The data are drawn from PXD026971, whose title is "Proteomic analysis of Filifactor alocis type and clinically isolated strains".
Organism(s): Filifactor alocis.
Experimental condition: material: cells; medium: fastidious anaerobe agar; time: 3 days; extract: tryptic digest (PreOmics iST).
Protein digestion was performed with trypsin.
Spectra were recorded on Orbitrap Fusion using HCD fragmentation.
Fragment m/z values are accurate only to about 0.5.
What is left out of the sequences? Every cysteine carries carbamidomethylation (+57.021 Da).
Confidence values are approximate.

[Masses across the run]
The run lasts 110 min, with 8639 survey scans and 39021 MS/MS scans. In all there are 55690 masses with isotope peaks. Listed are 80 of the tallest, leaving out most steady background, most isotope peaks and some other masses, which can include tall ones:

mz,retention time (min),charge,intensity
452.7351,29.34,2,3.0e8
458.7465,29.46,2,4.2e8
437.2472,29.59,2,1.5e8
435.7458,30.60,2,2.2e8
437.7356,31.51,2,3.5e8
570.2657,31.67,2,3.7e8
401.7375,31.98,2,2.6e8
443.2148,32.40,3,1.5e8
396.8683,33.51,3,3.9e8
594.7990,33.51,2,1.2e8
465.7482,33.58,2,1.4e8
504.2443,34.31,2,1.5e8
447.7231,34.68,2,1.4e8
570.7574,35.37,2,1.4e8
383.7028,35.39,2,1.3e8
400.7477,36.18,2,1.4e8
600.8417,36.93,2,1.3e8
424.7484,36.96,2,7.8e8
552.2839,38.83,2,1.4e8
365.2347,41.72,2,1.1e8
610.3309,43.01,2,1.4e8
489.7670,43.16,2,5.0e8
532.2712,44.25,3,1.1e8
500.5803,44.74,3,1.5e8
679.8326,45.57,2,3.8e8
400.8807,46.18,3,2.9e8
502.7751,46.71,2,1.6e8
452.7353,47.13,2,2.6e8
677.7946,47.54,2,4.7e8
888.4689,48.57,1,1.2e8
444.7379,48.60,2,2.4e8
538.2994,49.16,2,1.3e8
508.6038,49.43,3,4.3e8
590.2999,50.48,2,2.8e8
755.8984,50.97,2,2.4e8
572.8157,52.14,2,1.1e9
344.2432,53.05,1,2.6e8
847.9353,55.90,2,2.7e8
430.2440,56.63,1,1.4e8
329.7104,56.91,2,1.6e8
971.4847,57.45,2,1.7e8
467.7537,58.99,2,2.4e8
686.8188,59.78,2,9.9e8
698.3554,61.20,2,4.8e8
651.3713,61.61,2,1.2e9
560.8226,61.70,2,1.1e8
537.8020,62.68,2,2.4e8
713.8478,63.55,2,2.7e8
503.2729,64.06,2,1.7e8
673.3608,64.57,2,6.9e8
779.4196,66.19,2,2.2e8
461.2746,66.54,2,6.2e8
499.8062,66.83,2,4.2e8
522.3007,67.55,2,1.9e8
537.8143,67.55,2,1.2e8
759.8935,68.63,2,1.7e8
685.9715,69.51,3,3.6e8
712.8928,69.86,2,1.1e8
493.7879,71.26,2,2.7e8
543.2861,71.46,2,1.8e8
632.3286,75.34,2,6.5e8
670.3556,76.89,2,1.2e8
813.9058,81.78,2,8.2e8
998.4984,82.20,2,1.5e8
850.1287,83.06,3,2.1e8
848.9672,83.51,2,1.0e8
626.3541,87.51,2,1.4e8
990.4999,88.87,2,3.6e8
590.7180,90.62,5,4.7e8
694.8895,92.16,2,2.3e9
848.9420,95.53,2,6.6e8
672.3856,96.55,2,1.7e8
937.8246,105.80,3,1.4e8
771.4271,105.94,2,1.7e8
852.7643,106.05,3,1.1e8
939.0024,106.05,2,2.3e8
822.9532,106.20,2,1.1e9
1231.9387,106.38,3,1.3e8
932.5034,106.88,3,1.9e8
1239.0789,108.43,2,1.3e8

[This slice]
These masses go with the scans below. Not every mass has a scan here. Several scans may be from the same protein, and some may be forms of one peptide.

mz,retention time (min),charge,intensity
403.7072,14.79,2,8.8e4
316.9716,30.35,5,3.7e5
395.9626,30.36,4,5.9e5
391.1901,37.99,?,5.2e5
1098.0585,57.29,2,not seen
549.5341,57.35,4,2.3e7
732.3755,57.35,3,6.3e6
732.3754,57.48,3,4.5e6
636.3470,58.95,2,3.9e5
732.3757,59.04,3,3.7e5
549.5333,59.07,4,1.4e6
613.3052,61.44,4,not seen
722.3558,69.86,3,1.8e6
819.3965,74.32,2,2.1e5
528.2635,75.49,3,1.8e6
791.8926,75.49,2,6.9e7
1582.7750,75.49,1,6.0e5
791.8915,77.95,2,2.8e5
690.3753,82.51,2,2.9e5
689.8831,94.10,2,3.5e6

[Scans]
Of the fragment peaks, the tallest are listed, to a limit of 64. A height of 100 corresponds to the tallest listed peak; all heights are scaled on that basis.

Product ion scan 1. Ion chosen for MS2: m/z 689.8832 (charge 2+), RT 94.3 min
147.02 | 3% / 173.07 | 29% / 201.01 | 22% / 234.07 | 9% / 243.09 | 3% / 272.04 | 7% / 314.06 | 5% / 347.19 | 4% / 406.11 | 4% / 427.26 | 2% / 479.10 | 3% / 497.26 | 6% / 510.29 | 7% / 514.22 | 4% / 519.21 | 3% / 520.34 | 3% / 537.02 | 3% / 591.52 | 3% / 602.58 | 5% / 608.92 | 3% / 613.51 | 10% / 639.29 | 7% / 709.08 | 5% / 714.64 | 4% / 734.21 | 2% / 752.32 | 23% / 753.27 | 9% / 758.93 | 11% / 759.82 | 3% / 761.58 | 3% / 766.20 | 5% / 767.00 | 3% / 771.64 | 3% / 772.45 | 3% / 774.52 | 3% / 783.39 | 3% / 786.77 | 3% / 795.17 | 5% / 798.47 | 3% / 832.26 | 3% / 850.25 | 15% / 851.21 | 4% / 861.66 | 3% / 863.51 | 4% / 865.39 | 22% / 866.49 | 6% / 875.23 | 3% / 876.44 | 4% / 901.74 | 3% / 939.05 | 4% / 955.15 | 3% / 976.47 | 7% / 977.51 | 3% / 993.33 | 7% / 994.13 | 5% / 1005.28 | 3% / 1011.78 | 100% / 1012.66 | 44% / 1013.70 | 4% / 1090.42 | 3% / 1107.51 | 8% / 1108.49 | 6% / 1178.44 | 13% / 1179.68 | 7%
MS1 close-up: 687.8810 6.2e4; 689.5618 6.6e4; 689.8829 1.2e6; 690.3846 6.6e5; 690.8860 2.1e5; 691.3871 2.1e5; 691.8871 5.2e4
Putative peptide: SLANQIIEYLSK (confidence 99%)
From: 2-oxoglutarate reductase (pdxB, D6GSV7)
Fragment ions: 147.02 = y1; 234.07 = y2; 347.19 = y3; 510.29 = y4; 639.29 = y5; 752.32 = y6; 865.39 = y7; 1107.51 = y9; 1178.44 = y10; 201.01 = b2; 272.04 = b3; 514.22 = b5; 734.21 = y6-H2O; 976.47 = y8-NH3; 1090.42 = y9-NH3; 173.07 = a2; 753.27 = y6 13C; 866.49 = y7 13C; 977.51 = y8-NH3 13C; 1108.49 = y9 13C

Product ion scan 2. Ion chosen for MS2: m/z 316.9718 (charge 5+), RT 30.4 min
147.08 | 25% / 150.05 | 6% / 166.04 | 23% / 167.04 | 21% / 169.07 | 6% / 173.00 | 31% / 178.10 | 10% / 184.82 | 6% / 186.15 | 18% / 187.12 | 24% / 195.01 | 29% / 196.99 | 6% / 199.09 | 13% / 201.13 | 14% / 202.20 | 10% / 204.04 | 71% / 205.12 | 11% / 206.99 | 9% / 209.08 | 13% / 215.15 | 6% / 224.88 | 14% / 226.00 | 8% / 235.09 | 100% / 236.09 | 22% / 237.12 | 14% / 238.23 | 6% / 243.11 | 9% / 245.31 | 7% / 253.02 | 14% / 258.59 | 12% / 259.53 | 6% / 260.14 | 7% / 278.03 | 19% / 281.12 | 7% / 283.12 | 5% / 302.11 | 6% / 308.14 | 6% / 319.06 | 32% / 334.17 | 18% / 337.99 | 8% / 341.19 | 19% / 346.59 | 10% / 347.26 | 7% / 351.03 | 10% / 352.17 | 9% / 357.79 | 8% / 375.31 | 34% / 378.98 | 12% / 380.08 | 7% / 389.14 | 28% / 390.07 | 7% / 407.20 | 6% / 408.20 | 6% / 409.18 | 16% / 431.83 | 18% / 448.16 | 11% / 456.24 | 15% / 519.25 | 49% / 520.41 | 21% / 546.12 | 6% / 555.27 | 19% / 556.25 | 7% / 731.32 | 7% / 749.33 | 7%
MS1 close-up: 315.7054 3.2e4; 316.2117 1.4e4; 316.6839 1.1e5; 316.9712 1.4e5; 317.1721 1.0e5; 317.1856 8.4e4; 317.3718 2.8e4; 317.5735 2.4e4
Putative peptide: PHVNIGTIGHVDHGK (confidence 99%)
From: Elongation factor Tu (tuf, E8RK92)
Fragment ions: 147.08 = y1; 204.04 = y2; 341.19 = y3; 456.24 = y4; 555.27 = y5; 749.33 = y7; 375.31 = y7++; 431.83 = y8++; 235.09 = b2; 334.17 = b3; 448.16 = b4; 224.88 = b4++; 281.12 = b5++; 186.15 = y2-H2O; 187.12 = y2-NH3; 731.32 = y7-H2O; 556.25 = y5 13C

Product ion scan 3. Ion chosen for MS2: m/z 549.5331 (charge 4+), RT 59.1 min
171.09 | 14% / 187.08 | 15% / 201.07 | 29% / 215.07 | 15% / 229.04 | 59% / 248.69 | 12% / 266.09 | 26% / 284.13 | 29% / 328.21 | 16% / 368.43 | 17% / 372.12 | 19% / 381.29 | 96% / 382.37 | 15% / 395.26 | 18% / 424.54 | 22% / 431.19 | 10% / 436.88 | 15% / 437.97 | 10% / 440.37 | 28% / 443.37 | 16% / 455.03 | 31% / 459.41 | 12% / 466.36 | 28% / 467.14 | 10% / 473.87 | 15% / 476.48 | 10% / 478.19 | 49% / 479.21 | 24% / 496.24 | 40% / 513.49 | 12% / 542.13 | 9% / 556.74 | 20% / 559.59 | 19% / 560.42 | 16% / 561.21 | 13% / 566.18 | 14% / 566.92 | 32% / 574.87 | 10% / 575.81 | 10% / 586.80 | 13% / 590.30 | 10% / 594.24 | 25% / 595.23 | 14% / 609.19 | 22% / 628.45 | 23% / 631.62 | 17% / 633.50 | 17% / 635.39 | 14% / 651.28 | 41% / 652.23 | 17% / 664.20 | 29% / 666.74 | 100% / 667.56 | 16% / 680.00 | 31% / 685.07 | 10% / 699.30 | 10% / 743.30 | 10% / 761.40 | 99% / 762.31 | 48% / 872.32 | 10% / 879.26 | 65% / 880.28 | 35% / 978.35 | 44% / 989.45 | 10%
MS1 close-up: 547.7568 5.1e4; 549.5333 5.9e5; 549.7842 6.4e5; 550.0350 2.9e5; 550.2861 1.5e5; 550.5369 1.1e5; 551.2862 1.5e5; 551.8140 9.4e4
Putative peptide: SGHLAGAGLDVVEVEPPAPDHK (confidence 99%)
From: 2-oxoglutarate reductase (pdxB, D6GSV7)
Fragment ions: 284.13 = y2; 496.24 = y4; 248.69 = y4++; 664.20 = y6; 761.40 = y7; 381.29 = y7++; 989.45 = y9; 609.19 = y11++; 395.26 = b4; 466.36 = b5; 594.24 = b7; 651.28 = b8; 879.26 = b10; 440.37 = b10++; 978.35 = b11; 266.09 = y2-H2O; 743.30 = y7-H2O; 478.19 = y13+++ or y4-H2O; 652.23 = b8 13C; 762.31 = y7 13C; 880.28 = b10 13C

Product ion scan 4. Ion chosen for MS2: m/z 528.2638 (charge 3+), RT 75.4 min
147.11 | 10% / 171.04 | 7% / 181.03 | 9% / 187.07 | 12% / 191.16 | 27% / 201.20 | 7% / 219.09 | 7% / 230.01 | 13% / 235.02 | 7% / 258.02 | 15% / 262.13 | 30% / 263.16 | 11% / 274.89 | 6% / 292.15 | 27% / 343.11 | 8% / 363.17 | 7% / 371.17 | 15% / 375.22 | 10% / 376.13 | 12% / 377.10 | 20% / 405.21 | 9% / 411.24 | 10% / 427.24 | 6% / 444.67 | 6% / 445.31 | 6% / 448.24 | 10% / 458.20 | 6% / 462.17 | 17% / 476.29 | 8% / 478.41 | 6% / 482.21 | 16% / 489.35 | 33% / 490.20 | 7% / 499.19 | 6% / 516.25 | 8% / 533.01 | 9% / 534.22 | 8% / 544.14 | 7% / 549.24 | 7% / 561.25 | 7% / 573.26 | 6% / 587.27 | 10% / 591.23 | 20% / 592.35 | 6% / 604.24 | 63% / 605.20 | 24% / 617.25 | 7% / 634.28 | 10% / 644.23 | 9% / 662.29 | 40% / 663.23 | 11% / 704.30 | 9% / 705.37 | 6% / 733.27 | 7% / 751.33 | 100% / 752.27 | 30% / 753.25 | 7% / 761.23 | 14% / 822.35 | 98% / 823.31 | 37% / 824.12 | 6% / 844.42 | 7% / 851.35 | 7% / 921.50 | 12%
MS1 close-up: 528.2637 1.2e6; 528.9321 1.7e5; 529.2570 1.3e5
Putative peptide: YQLGEAVAFDNIDK (confidence 99%)
From: Elongation factor Tu (tuf, E8RK92)
Fragment ions: 147.11 = y1; 262.13 = y2; 375.22 = y3; 489.35 = y4; 604.24 = y5; 751.33 = y6; 376.13 = y6++; 822.35 = y7; 921.50 = y8; 561.25 = y10++; 292.15 = b2; 405.21 = b3; 462.17 = b4; 591.23 = b5; 662.29 = b6; 761.23 = b7; 587.27 = y5-NH3; 573.26 = b5-H2O; 644.23 = b6-H2O; 377.10 = a3; 634.28 = a6; 592.35 = b5 13C; 605.20 = y5 13C; 663.23 = b6 13C; 752.27 = y6 13C; 823.31 = y7 13C

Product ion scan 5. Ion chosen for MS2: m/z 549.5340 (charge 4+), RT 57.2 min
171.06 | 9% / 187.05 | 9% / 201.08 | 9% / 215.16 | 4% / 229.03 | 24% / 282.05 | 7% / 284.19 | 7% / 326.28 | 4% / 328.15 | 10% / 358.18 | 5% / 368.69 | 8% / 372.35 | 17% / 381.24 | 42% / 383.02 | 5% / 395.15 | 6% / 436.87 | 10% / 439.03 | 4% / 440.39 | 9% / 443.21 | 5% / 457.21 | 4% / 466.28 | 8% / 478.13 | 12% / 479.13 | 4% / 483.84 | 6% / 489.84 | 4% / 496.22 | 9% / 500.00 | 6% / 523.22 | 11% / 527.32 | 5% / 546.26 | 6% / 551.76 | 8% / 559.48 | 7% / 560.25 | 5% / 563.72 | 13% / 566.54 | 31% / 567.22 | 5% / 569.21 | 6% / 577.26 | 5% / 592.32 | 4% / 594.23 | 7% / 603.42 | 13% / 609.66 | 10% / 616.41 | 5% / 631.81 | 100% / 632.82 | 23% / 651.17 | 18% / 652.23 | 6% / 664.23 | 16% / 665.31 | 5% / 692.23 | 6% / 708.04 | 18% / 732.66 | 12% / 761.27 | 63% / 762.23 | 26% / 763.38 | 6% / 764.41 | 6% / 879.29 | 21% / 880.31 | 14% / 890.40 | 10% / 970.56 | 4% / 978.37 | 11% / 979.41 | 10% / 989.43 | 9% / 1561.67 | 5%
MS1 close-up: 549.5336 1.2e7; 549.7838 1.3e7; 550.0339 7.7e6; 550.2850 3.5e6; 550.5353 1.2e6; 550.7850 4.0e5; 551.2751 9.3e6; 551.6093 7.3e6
The same precursor as scan 3, but 2 min earlier. The peaks in common include scan 3's b10++, b11, y4, y6, y7, y7++, y9 and y11++.
Putative peptide: SGHLAGAGLDVVEVEPPAPDHK (confidence 99%)
From: 2-oxoglutarate reductase (pdxB, D6GSV7)
Fragment ions: 496.22 = y4; 567.22 = y5; 664.23 = y6; 761.27 = y7; 381.24 = y7++; 890.40 = y8; 989.43 = y9; 609.66 = y11++; 282.05 = b3; 395.15 = b4; 466.28 = b5; 523.22 = b6; 594.23 = b7; 651.17 = b8; 326.28 = b8++; 879.29 = b10; 440.39 = b10++; 978.37 = b11; 489.84 = b11++; 478.13 = y4-H2O or y13+++; 652.23 = b8 13C; 665.31 = y6 13C; 762.23 = y7 13C; 880.31 = b10 13C

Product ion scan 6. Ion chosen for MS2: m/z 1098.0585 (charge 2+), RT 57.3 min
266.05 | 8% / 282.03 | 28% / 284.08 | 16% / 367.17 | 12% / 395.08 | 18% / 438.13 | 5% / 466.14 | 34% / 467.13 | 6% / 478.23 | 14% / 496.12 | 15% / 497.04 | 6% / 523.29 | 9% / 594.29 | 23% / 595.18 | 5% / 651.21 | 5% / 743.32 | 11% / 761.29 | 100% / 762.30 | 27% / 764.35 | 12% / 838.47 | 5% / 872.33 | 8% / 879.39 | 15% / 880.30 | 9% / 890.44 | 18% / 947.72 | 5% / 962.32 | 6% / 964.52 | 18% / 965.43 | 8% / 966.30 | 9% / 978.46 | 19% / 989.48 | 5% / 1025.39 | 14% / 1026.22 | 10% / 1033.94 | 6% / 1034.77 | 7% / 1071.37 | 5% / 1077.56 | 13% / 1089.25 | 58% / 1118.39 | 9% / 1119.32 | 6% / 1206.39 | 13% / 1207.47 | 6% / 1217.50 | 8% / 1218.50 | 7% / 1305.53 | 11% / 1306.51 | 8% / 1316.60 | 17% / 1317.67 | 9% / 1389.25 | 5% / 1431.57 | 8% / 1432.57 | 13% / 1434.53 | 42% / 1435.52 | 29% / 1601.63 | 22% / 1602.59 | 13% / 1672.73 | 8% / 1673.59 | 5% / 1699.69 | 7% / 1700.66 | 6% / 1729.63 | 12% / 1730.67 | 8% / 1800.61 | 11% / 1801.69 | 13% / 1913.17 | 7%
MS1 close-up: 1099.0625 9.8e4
Same neutral mass as scan 3, at another charge, but 2 min earlier. Recurring here: that scan's b7, b8, b10, b11, y2, y4, y7 and y9.
Putative peptide: SGHLAGAGLDVVEVEPPAPDHK (confidence 99%)
From: 2-oxoglutarate reductase (pdxB, D6GSV7)
Fragment ions: 284.08 = y2; 496.12 = y4; 761.29 = y7; 890.44 = y8; 989.48 = y9; 1118.39 = y10; 1217.50 = y11; 1316.60 = y12; 1431.57 = y13; 1601.63 = y15; 1672.73 = y16; 1729.63 = y17; 1800.61 = y18; 282.03 = b3; 395.08 = b4; 466.14 = b5; 523.29 = b6; 594.29 = b7; 651.21 = b8; 764.35 = b9; 879.39 = b10; 978.46 = b11; 1077.56 = b12; 1206.39 = b13; 1305.53 = b14; 1434.53 = b15; 1699.69 = b18; 266.05 = y2-H2O; 478.23 = y4-H2O; 743.32 = y7-H2O; 872.33 = y8-H2O; 367.17 = a4; 438.13 = a5; 1089.25 = p-H2O++; 467.13 = b5 13C; 497.04 = y4 13C; 595.18 = b7 13C; 762.30 = y7 13C; 880.30 = b10 13C; 1119.32 = y10 13C; 1207.47 = b13 13C; 1218.50 = y11 13C; 1306.51 = b14 13C; 1317.67 = y12 13C; 1435.52 = b15 13C; 1602.59 = y15 13C; 1673.59 = y16 13C; 1700.66 = b18 13C; 1730.67 = y17 13C; 1801.69 = y18 13C

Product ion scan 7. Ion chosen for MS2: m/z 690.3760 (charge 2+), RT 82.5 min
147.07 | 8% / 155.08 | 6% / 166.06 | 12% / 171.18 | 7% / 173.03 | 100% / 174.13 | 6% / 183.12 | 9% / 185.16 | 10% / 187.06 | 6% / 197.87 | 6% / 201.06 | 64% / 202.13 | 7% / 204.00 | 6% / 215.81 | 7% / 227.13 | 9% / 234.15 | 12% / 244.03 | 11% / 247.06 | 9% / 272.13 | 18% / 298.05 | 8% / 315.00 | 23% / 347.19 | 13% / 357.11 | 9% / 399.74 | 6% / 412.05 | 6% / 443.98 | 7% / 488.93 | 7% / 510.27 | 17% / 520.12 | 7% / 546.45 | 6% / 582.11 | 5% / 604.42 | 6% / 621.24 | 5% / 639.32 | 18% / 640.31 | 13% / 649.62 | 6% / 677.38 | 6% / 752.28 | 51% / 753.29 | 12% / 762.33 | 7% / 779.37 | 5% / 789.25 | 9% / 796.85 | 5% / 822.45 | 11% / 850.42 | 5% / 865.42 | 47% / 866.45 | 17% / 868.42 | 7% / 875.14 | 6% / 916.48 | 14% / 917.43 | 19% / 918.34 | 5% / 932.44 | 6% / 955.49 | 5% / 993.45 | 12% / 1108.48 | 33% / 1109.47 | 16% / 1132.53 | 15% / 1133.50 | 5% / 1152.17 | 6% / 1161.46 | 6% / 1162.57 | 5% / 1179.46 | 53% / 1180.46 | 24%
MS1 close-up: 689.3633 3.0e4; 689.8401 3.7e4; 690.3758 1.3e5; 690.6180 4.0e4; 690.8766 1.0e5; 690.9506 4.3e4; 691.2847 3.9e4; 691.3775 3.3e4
Against scan 1, the neutral mass is about 0.99 Da heavier. Shared peaks include that scan's b3, y1, y2, y3, y4, y5, y6 and y7.
Putative peptide: SLAN(deam)QIIEYLSK (confidence 95%)
From: 2-oxoglutarate reductase (pdxB, D6GSV7)
Fragment ions: 147.07 = y1; 234.15 = y2; 347.19 = y3; 510.27 = y4; 639.32 = y5; 752.28 = y6; 865.42 = y7; 993.45 = y8; 1108.48 = y9; 1179.46 = y10; 201.06 = b2; 272.13 = b3; 621.24 = y5-H2O; 183.12 = b2-H2O; 173.03 = a2; 244.03 = a3; 753.29 = y6 13C; 866.45 = y7 13C; 1109.47 = y9 13C; 1180.46 = y10 13C

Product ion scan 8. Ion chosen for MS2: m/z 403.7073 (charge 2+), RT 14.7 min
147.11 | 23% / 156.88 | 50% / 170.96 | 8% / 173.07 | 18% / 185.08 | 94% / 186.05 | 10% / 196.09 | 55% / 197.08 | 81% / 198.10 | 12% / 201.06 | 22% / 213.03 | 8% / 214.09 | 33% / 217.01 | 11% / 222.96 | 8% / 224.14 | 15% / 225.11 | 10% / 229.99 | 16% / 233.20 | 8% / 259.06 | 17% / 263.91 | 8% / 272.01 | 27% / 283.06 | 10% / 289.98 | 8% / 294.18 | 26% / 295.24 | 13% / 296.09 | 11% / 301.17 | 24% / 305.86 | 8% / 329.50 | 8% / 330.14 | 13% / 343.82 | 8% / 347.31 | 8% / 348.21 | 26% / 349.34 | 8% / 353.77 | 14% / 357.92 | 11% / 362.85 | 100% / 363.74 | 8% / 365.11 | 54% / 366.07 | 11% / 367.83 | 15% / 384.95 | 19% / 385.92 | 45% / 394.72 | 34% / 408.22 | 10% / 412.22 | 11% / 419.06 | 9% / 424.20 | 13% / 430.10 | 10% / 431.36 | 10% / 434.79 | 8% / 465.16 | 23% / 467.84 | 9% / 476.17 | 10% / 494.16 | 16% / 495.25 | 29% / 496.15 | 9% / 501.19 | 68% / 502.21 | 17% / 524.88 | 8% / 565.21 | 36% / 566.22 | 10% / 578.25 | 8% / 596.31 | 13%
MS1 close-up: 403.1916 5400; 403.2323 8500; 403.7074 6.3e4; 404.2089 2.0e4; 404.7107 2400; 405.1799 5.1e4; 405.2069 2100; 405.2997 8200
Putative peptide: unknown

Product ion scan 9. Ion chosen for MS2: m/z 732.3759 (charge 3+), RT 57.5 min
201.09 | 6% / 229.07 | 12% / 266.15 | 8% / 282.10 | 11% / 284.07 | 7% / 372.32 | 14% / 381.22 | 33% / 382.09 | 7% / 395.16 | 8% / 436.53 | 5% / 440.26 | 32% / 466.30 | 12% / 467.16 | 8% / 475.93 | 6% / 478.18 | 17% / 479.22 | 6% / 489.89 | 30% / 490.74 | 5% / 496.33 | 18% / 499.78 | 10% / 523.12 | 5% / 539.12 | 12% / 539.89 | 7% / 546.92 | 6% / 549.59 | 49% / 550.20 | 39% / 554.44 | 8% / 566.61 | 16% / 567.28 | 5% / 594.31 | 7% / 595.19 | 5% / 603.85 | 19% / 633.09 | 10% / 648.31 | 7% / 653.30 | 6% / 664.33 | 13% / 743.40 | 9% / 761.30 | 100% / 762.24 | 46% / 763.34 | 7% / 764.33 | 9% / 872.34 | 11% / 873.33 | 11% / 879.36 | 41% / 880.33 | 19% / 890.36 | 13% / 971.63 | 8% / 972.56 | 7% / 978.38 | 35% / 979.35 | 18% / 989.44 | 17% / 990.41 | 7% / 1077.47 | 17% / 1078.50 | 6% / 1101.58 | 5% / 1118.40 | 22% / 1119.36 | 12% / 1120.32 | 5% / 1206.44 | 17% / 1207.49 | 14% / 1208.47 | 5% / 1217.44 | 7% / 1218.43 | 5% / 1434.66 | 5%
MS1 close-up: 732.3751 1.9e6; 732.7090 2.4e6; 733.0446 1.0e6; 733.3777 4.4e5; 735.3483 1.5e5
Same neutral mass as scan 5, in a different charge state and at about the same time. Shared peaks include scan 5's b11++, y4, y5, y6, y7, y7++, y8 and y9.
Putative peptide: SGHLAGAGLDVVEVEPPAPDHK (confidence 99%)
From: 2-oxoglutarate reductase (pdxB, D6GSV7)
Fragment ions: 284.07 = y2; 496.33 = y4; 567.28 = y5; 664.33 = y6; 761.30 = y7; 381.22 = y7++; 890.36 = y8; 989.44 = y9; 1118.40 = y10; 1217.44 = y11; 282.10 = b3; 395.16 = b4; 466.30 = b5; 523.12 = b6; 594.31 = b7; 764.33 = b9; 879.36 = b10; 440.26 = b10++; 978.38 = b11; 489.89 = b11++; 1077.47 = b12; 539.12 = b12++; 1206.44 = b13; 603.85 = b13++; 653.30 = b14++; 1434.66 = b15; 266.15 = y2-H2O; 550.20 = y5-NH3; 743.40 = y7-H2O; 872.34 = y8-H2O; 873.33 = y8-NH3; 478.18 = y4-H2O or y13+++; 762.24 = y7 13C; 880.33 = b10 13C; 979.35 = b11 13C; 990.41 = y9 13C; 1078.50 = b12 13C; 1119.36 = y10 13C; 1207.49 = b13 13C; 1218.43 = y11 13C

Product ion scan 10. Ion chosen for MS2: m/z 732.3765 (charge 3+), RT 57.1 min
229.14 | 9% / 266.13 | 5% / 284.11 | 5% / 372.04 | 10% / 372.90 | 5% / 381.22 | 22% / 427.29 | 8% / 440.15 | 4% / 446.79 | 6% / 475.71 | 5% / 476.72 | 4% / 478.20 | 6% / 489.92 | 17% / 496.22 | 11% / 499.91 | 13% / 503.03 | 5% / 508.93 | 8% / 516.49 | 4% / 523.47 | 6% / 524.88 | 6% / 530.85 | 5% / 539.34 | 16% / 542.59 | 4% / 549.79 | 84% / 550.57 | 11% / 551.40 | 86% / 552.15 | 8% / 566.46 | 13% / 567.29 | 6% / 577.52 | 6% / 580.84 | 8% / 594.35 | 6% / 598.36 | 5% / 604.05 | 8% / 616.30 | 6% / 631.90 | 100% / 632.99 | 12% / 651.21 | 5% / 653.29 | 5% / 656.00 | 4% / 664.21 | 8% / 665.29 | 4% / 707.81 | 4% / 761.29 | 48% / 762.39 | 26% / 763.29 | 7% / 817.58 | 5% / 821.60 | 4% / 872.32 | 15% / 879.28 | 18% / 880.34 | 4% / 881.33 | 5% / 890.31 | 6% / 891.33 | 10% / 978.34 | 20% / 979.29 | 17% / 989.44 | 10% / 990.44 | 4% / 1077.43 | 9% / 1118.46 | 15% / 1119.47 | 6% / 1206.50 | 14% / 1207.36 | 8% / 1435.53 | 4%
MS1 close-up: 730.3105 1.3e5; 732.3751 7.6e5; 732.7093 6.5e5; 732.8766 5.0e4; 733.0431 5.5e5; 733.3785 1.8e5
Same neutral mass as scan 5, at another charge and at about the same time. Shared peaks include that scan's b11, b11++, y4, y6, y7, y7++, y8 and y9.
Putative peptide: SGHLAGAGLDVVEVEPPAPDHK (confidence 99%)
From: 2-oxoglutarate reductase (pdxB, D6GSV7)
Fragment ions: 284.11 = y2; 496.22 = y4; 664.21 = y6; 761.29 = y7; 381.22 = y7++; 890.31 = y8; 989.44 = y9; 1118.46 = y10; 651.21 = b8; 879.28 = b10; 978.34 = b11; 489.92 = b11++; 1077.43 = b12; 539.34 = b12++; 1206.50 = b13; 653.29 = b14++; 266.13 = y2-H2O; 872.32 = y8-H2O; 665.29 = y6 13C; 762.39 = y7 13C; 880.34 = b10 13C; 990.44 = y9 13C; 1119.47 = y10 13C; 1207.36 = b13 13C

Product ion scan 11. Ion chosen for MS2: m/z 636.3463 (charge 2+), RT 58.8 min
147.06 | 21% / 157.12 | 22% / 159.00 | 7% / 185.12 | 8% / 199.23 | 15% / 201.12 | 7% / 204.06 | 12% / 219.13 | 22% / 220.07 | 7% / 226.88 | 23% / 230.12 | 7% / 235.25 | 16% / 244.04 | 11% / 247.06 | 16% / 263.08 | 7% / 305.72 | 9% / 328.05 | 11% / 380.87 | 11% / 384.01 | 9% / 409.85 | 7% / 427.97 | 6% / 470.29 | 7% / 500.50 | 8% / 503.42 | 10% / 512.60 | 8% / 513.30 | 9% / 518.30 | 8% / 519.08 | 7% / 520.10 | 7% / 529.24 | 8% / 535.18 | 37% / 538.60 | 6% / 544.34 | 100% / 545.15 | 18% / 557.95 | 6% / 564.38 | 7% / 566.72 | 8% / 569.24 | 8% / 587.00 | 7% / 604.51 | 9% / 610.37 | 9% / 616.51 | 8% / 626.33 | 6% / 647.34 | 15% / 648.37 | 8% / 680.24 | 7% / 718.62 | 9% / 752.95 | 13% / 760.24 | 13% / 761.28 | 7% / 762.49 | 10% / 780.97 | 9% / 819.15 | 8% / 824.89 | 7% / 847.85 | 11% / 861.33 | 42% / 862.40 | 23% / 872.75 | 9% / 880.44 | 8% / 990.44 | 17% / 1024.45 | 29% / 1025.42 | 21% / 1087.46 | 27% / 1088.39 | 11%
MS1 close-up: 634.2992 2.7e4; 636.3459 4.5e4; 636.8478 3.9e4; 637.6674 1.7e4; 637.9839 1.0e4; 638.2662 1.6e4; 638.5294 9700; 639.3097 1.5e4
Putative peptide: ALPETLESNIGK (confidence 98%)
From: SSD domain-containing protein (HMPREF0389_01430, D6GTJ2)
Fragment ions: 147.06 = y1; 204.06 = y2; 518.30 = y5; 647.34 = y6; 760.24 = y7; 380.87 = y7++; 861.33 = y8; 990.44 = y9; 1087.46 = y10; 544.34 = y10++; 185.12 = b2; 535.18 = y10-H2O++; 157.12 = a2; 761.28 = y7 13C; 862.40 = y8 13C; 1088.39 = y10 13C

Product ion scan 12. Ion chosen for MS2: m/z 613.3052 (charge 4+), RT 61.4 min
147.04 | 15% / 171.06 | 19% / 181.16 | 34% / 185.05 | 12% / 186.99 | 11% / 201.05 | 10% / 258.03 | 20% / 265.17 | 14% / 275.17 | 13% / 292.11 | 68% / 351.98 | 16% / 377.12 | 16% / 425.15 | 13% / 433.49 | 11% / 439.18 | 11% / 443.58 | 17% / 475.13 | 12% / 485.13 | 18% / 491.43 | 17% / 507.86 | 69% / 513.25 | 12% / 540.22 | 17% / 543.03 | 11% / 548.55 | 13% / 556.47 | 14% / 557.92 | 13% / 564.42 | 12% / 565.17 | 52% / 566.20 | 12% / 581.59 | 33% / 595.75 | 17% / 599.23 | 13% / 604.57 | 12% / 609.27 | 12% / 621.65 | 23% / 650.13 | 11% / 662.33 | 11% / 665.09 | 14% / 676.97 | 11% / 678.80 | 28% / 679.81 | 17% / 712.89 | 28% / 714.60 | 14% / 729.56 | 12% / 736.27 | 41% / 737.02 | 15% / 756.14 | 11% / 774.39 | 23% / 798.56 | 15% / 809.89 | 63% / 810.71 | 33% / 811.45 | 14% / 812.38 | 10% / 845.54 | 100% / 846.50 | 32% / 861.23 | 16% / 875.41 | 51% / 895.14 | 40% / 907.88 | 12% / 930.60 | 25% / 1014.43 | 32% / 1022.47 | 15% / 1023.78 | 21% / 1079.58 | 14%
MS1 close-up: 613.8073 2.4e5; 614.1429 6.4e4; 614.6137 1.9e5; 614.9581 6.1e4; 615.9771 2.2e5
Against scan 4, this peptide measures about 867.42 Da heavier. The peaks in common include that scan's b2 and b6. Moved by the same mass, divided by the ion's charge: that scan's y1 to 1014.43 (y8 here), y6++ to 809.89 (y13++ here).
Putative peptide: YQLGEAVAFDNIDKAPEERER (confidence 99%)
From: Elongation factor Tu (tuf, E8RK92)
Fragment ions: 1014.43 = y8; 507.86 = y8++; 678.80 = y11++; 736.27 = y12++; 491.43 = y12+++; 809.89 = y13++; 845.54 = y14++; 895.14 = y15++; 930.60 = y16++; 1023.78 = y18++; 292.11 = b2; 662.33 = b6; 275.17 = b2-NH3

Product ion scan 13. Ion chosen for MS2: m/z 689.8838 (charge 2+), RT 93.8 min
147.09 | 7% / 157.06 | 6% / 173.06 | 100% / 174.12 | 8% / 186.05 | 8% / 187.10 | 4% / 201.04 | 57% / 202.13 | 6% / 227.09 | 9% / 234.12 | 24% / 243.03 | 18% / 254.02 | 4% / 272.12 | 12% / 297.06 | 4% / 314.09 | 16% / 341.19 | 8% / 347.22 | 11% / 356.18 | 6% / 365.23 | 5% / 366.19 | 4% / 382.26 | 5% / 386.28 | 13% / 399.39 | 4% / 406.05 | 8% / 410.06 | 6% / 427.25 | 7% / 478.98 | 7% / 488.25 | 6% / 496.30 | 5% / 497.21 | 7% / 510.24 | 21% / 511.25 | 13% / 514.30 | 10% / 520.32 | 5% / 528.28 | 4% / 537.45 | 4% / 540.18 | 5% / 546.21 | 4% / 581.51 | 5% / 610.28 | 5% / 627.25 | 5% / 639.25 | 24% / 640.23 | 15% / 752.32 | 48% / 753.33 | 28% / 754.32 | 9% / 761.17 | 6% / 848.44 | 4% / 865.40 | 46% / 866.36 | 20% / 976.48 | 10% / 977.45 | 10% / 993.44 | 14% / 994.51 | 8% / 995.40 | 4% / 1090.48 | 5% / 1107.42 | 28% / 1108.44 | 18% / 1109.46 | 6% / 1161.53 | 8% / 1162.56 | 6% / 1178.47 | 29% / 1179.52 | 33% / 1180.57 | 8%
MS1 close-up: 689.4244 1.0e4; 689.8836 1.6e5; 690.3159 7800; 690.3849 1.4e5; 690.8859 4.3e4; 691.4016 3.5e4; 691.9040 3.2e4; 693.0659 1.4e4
The same precursor as scan 1 and at about the same time. The peaks in common include scan 1's y2, y3, y4, y5, y6, y7, y9 and y10.
Putative peptide: SLANQIIEYLSK (confidence 99%)
From: 2-oxoglutarate reductase (pdxB, D6GSV7)
Fragment ions: 147.09 = y1; 234.12 = y2; 347.22 = y3; 510.24 = y4; 639.25 = y5; 752.32 = y6; 865.40 = y7; 993.44 = y8; 1107.42 = y9; 1178.47 = y10; 201.04 = b2; 272.12 = b3; 386.28 = b4; 514.30 = b5; 627.25 = b6; 848.44 = y7-NH3; 976.48 = y8-NH3; 488.25 = y8-H2O++; 1090.48 = y9-NH3; 1161.53 = y10-NH3; 254.02 = b3-H2O; 496.30 = b5-H2O; 610.28 = b6-NH3; 173.06 = a2; 753.33 = y6 13C; 866.36 = y7 13C; 994.51 = y8 13C; 1108.44 = y9 13C; 1162.56 = y10-NH3 13C

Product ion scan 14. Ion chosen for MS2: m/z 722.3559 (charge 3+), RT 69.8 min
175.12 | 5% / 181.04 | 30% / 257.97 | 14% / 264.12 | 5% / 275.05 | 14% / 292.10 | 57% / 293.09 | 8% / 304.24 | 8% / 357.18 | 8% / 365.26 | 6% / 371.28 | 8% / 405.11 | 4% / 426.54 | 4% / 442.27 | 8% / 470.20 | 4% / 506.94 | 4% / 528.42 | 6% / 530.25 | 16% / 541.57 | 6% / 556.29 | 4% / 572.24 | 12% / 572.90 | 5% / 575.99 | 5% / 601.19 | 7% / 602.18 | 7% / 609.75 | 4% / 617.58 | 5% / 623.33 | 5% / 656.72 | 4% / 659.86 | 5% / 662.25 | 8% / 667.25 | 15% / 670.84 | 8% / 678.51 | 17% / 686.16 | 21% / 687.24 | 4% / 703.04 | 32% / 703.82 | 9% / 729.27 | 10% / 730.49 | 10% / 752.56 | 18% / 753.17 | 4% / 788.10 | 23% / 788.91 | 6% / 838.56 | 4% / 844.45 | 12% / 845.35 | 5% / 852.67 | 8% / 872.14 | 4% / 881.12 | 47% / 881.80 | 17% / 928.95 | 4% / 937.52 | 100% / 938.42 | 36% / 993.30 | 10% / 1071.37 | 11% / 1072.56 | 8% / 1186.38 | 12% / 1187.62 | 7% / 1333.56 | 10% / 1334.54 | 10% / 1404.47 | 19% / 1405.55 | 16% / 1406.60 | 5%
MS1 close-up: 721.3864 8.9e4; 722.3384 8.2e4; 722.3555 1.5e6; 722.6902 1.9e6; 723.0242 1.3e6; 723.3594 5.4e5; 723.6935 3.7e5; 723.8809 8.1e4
Against scan 12, this peptide measures about 285.15 Da lighter. Shared peaks include scan 12's b2 and b6. Moved by the same mass, divided by the ion's charge: scan 12's y8 to 729.27 (y6 here), y8++ to 365.26 (y6++ here), y13++ to 667.25 (y11++ here), y14++ to 703.04 (y12++ here), y15++ to 752.56 (y13++ here).
Putative peptide: YQLGEAVAFDNIDKAPEER (confidence 99%)
From: Elongation factor Tu (tuf, E8RK92)
Fragment ions: 175.12 = y1; 304.24 = y2; 530.25 = y4; 601.19 = y5; 729.27 = y6; 365.26 = y6++; 844.45 = y7; 1071.37 = y9; 1186.38 = y10; 1333.56 = y11; 667.25 = y11++; 1404.47 = y12; 703.04 = y12++; 752.56 = y13++; 788.10 = y14++; 881.12 = y16++; 937.52 = y17++; 292.10 = b2; 405.11 = b3; 662.25 = b6; 275.05 = b2-NH3; 264.12 = a2; 845.35 = y7 13C; 1072.56 = y9 13C; 1405.55 = y12 13C

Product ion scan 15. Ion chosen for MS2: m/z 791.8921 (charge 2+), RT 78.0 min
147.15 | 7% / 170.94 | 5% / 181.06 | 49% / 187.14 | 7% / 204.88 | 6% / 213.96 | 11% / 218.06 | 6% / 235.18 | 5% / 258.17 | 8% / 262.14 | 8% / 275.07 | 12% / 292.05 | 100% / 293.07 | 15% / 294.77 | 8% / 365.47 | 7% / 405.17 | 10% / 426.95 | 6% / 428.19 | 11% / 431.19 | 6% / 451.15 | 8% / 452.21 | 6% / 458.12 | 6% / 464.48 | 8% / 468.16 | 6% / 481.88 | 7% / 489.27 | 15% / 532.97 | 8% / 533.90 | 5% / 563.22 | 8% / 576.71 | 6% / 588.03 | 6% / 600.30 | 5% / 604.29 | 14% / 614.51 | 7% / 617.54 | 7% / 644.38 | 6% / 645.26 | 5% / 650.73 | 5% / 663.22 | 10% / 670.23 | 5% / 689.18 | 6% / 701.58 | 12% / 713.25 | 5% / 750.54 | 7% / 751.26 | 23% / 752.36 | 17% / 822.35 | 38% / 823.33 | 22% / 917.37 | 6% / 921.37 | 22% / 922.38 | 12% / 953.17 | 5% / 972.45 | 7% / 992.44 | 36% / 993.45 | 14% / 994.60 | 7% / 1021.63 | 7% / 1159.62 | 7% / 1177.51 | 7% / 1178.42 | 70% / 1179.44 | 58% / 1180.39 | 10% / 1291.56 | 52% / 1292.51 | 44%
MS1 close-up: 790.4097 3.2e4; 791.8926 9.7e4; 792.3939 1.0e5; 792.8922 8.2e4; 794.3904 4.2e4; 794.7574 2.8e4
The same neutral mass as scan 4, at another charge, but 3 min later. Shared peaks include that scan's b3, y1, y2, y4, y5, y6, y7 and y8.
Putative peptide: YQLGEAVAFDNIDK (confidence 99%)
From: Elongation factor Tu (tuf, E8RK92)
Fragment ions: 147.15 = y1; 262.14 = y2; 489.27 = y4; 604.29 = y5; 751.26 = y6; 822.35 = y7; 921.37 = y8; 992.44 = y9; 1178.42 = y11; 1291.56 = y12; 292.05 = b2; 405.17 = b3; 275.07 = b2-NH3; 644.38 = b6-H2O; 563.22 = a5; 823.33 = y7 13C; 922.38 = y8 13C; 993.45 = y9 13C; 1179.44 = y11 13C; 1292.51 = y12 13C

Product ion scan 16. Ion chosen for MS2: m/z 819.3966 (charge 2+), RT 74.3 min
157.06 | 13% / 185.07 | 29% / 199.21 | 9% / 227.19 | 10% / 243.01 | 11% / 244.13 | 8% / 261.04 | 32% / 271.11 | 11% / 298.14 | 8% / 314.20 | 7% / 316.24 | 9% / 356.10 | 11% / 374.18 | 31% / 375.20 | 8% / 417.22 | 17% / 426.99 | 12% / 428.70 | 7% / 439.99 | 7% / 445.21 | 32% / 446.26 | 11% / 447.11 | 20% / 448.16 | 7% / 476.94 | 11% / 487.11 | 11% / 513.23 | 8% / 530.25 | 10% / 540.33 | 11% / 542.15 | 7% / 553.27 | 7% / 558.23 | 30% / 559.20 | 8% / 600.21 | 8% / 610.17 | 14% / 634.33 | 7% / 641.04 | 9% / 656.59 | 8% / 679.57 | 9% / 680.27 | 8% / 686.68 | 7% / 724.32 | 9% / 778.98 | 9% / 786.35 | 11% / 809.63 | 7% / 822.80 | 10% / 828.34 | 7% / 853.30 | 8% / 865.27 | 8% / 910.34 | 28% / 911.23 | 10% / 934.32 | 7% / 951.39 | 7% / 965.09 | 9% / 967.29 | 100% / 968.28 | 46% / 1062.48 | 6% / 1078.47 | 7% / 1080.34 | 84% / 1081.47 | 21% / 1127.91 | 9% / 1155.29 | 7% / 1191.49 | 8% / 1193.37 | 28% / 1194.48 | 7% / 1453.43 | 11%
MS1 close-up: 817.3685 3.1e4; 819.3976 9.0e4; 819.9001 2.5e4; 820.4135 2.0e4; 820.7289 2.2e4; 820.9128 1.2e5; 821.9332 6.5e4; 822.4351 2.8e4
Putative peptide: AIMELLGGENYGENK (confidence 99%)
From: Ribosomal protein L7Ae (HMPREF0389_00327, D6GRX1)
Fragment ions: 261.04 = y2; 447.11 = y4; 610.17 = y5; 724.32 = y6; 853.30 = y7; 910.34 = y8; 967.29 = y9; 1080.34 = y10; 1193.37 = y11; 1453.43 = y13; 185.07 = b2; 316.24 = b3; 445.21 = b4; 558.23 = b5; 1191.49 = b11; 243.01 = y2-H2O; 1062.48 = y10-H2O; 298.14 = b3-H2O; 157.06 = a2; 530.25 = a5; 426.99 = y7++ or b4-H2O; 446.26 = b4 13C; 448.16 = y4 13C; 559.20 = b5 13C; 911.23 = y8 13C; 968.28 = y9 13C; 1081.47 = y10 13C; 1194.48 = y11 13C

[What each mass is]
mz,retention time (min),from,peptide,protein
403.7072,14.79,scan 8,unassigned,-
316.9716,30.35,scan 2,PHVNIGTIGHVDHGK,tuf
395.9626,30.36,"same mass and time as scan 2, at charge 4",PHVNIGTIGHVDHGK,tuf
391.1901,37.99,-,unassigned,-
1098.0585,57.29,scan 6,SGHLAGAGLDVVEVEPPAPDHK,pdxB
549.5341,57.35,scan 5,SGHLAGAGLDVVEVEPPAPDHK,pdxB
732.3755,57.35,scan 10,SGHLAGAGLDVVEVEPPAPDHK,pdxB
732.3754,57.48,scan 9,SGHLAGAGLDVVEVEPPAPDHK,pdxB
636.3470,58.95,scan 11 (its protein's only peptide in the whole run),ALPETLESNIGK,SSD domain-containing protein (D6GTJ2) (rests on one peptide)
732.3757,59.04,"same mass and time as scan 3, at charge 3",SGHLAGAGLDVVEVEPPAPDHK,pdxB
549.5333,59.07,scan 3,SGHLAGAGLDVVEVEPPAPDHK,pdxB
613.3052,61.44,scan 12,YQLGEAVAFDNIDKAPEERER,tuf
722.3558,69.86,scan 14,YQLGEAVAFDNIDKAPEER,tuf
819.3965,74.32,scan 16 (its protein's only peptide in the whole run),AIMELLGGENYGENK,Ribosomal protein L7Ae (D6GRX1) (rests on one peptide)
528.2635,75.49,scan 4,YQLGEAVAFDNIDK,tuf
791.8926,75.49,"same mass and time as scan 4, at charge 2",YQLGEAVAFDNIDK,tuf
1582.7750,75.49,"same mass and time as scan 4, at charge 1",YQLGEAVAFDNIDK,tuf
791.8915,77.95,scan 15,YQLGEAVAFDNIDK,tuf
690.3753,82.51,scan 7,SLAN(deam)QIIEYLSK,pdxB
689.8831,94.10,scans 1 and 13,SLANQIIEYLSK,pdxB

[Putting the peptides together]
- Scans 1, 3, 5, 6, 7, 9, 10 and 13: 2 peptides of 2-oxoglutarate reductase (pdxB, D6GSV7). These scans cover residues 244-265 and 292-303 of its 303 residues.
- Scans 2, 4, 12, 14 and 15: 4 peptides of Elongation factor Tu (tuf, E8RK92). These scans cover residues 11-25 and 40-60 of its 397 residues.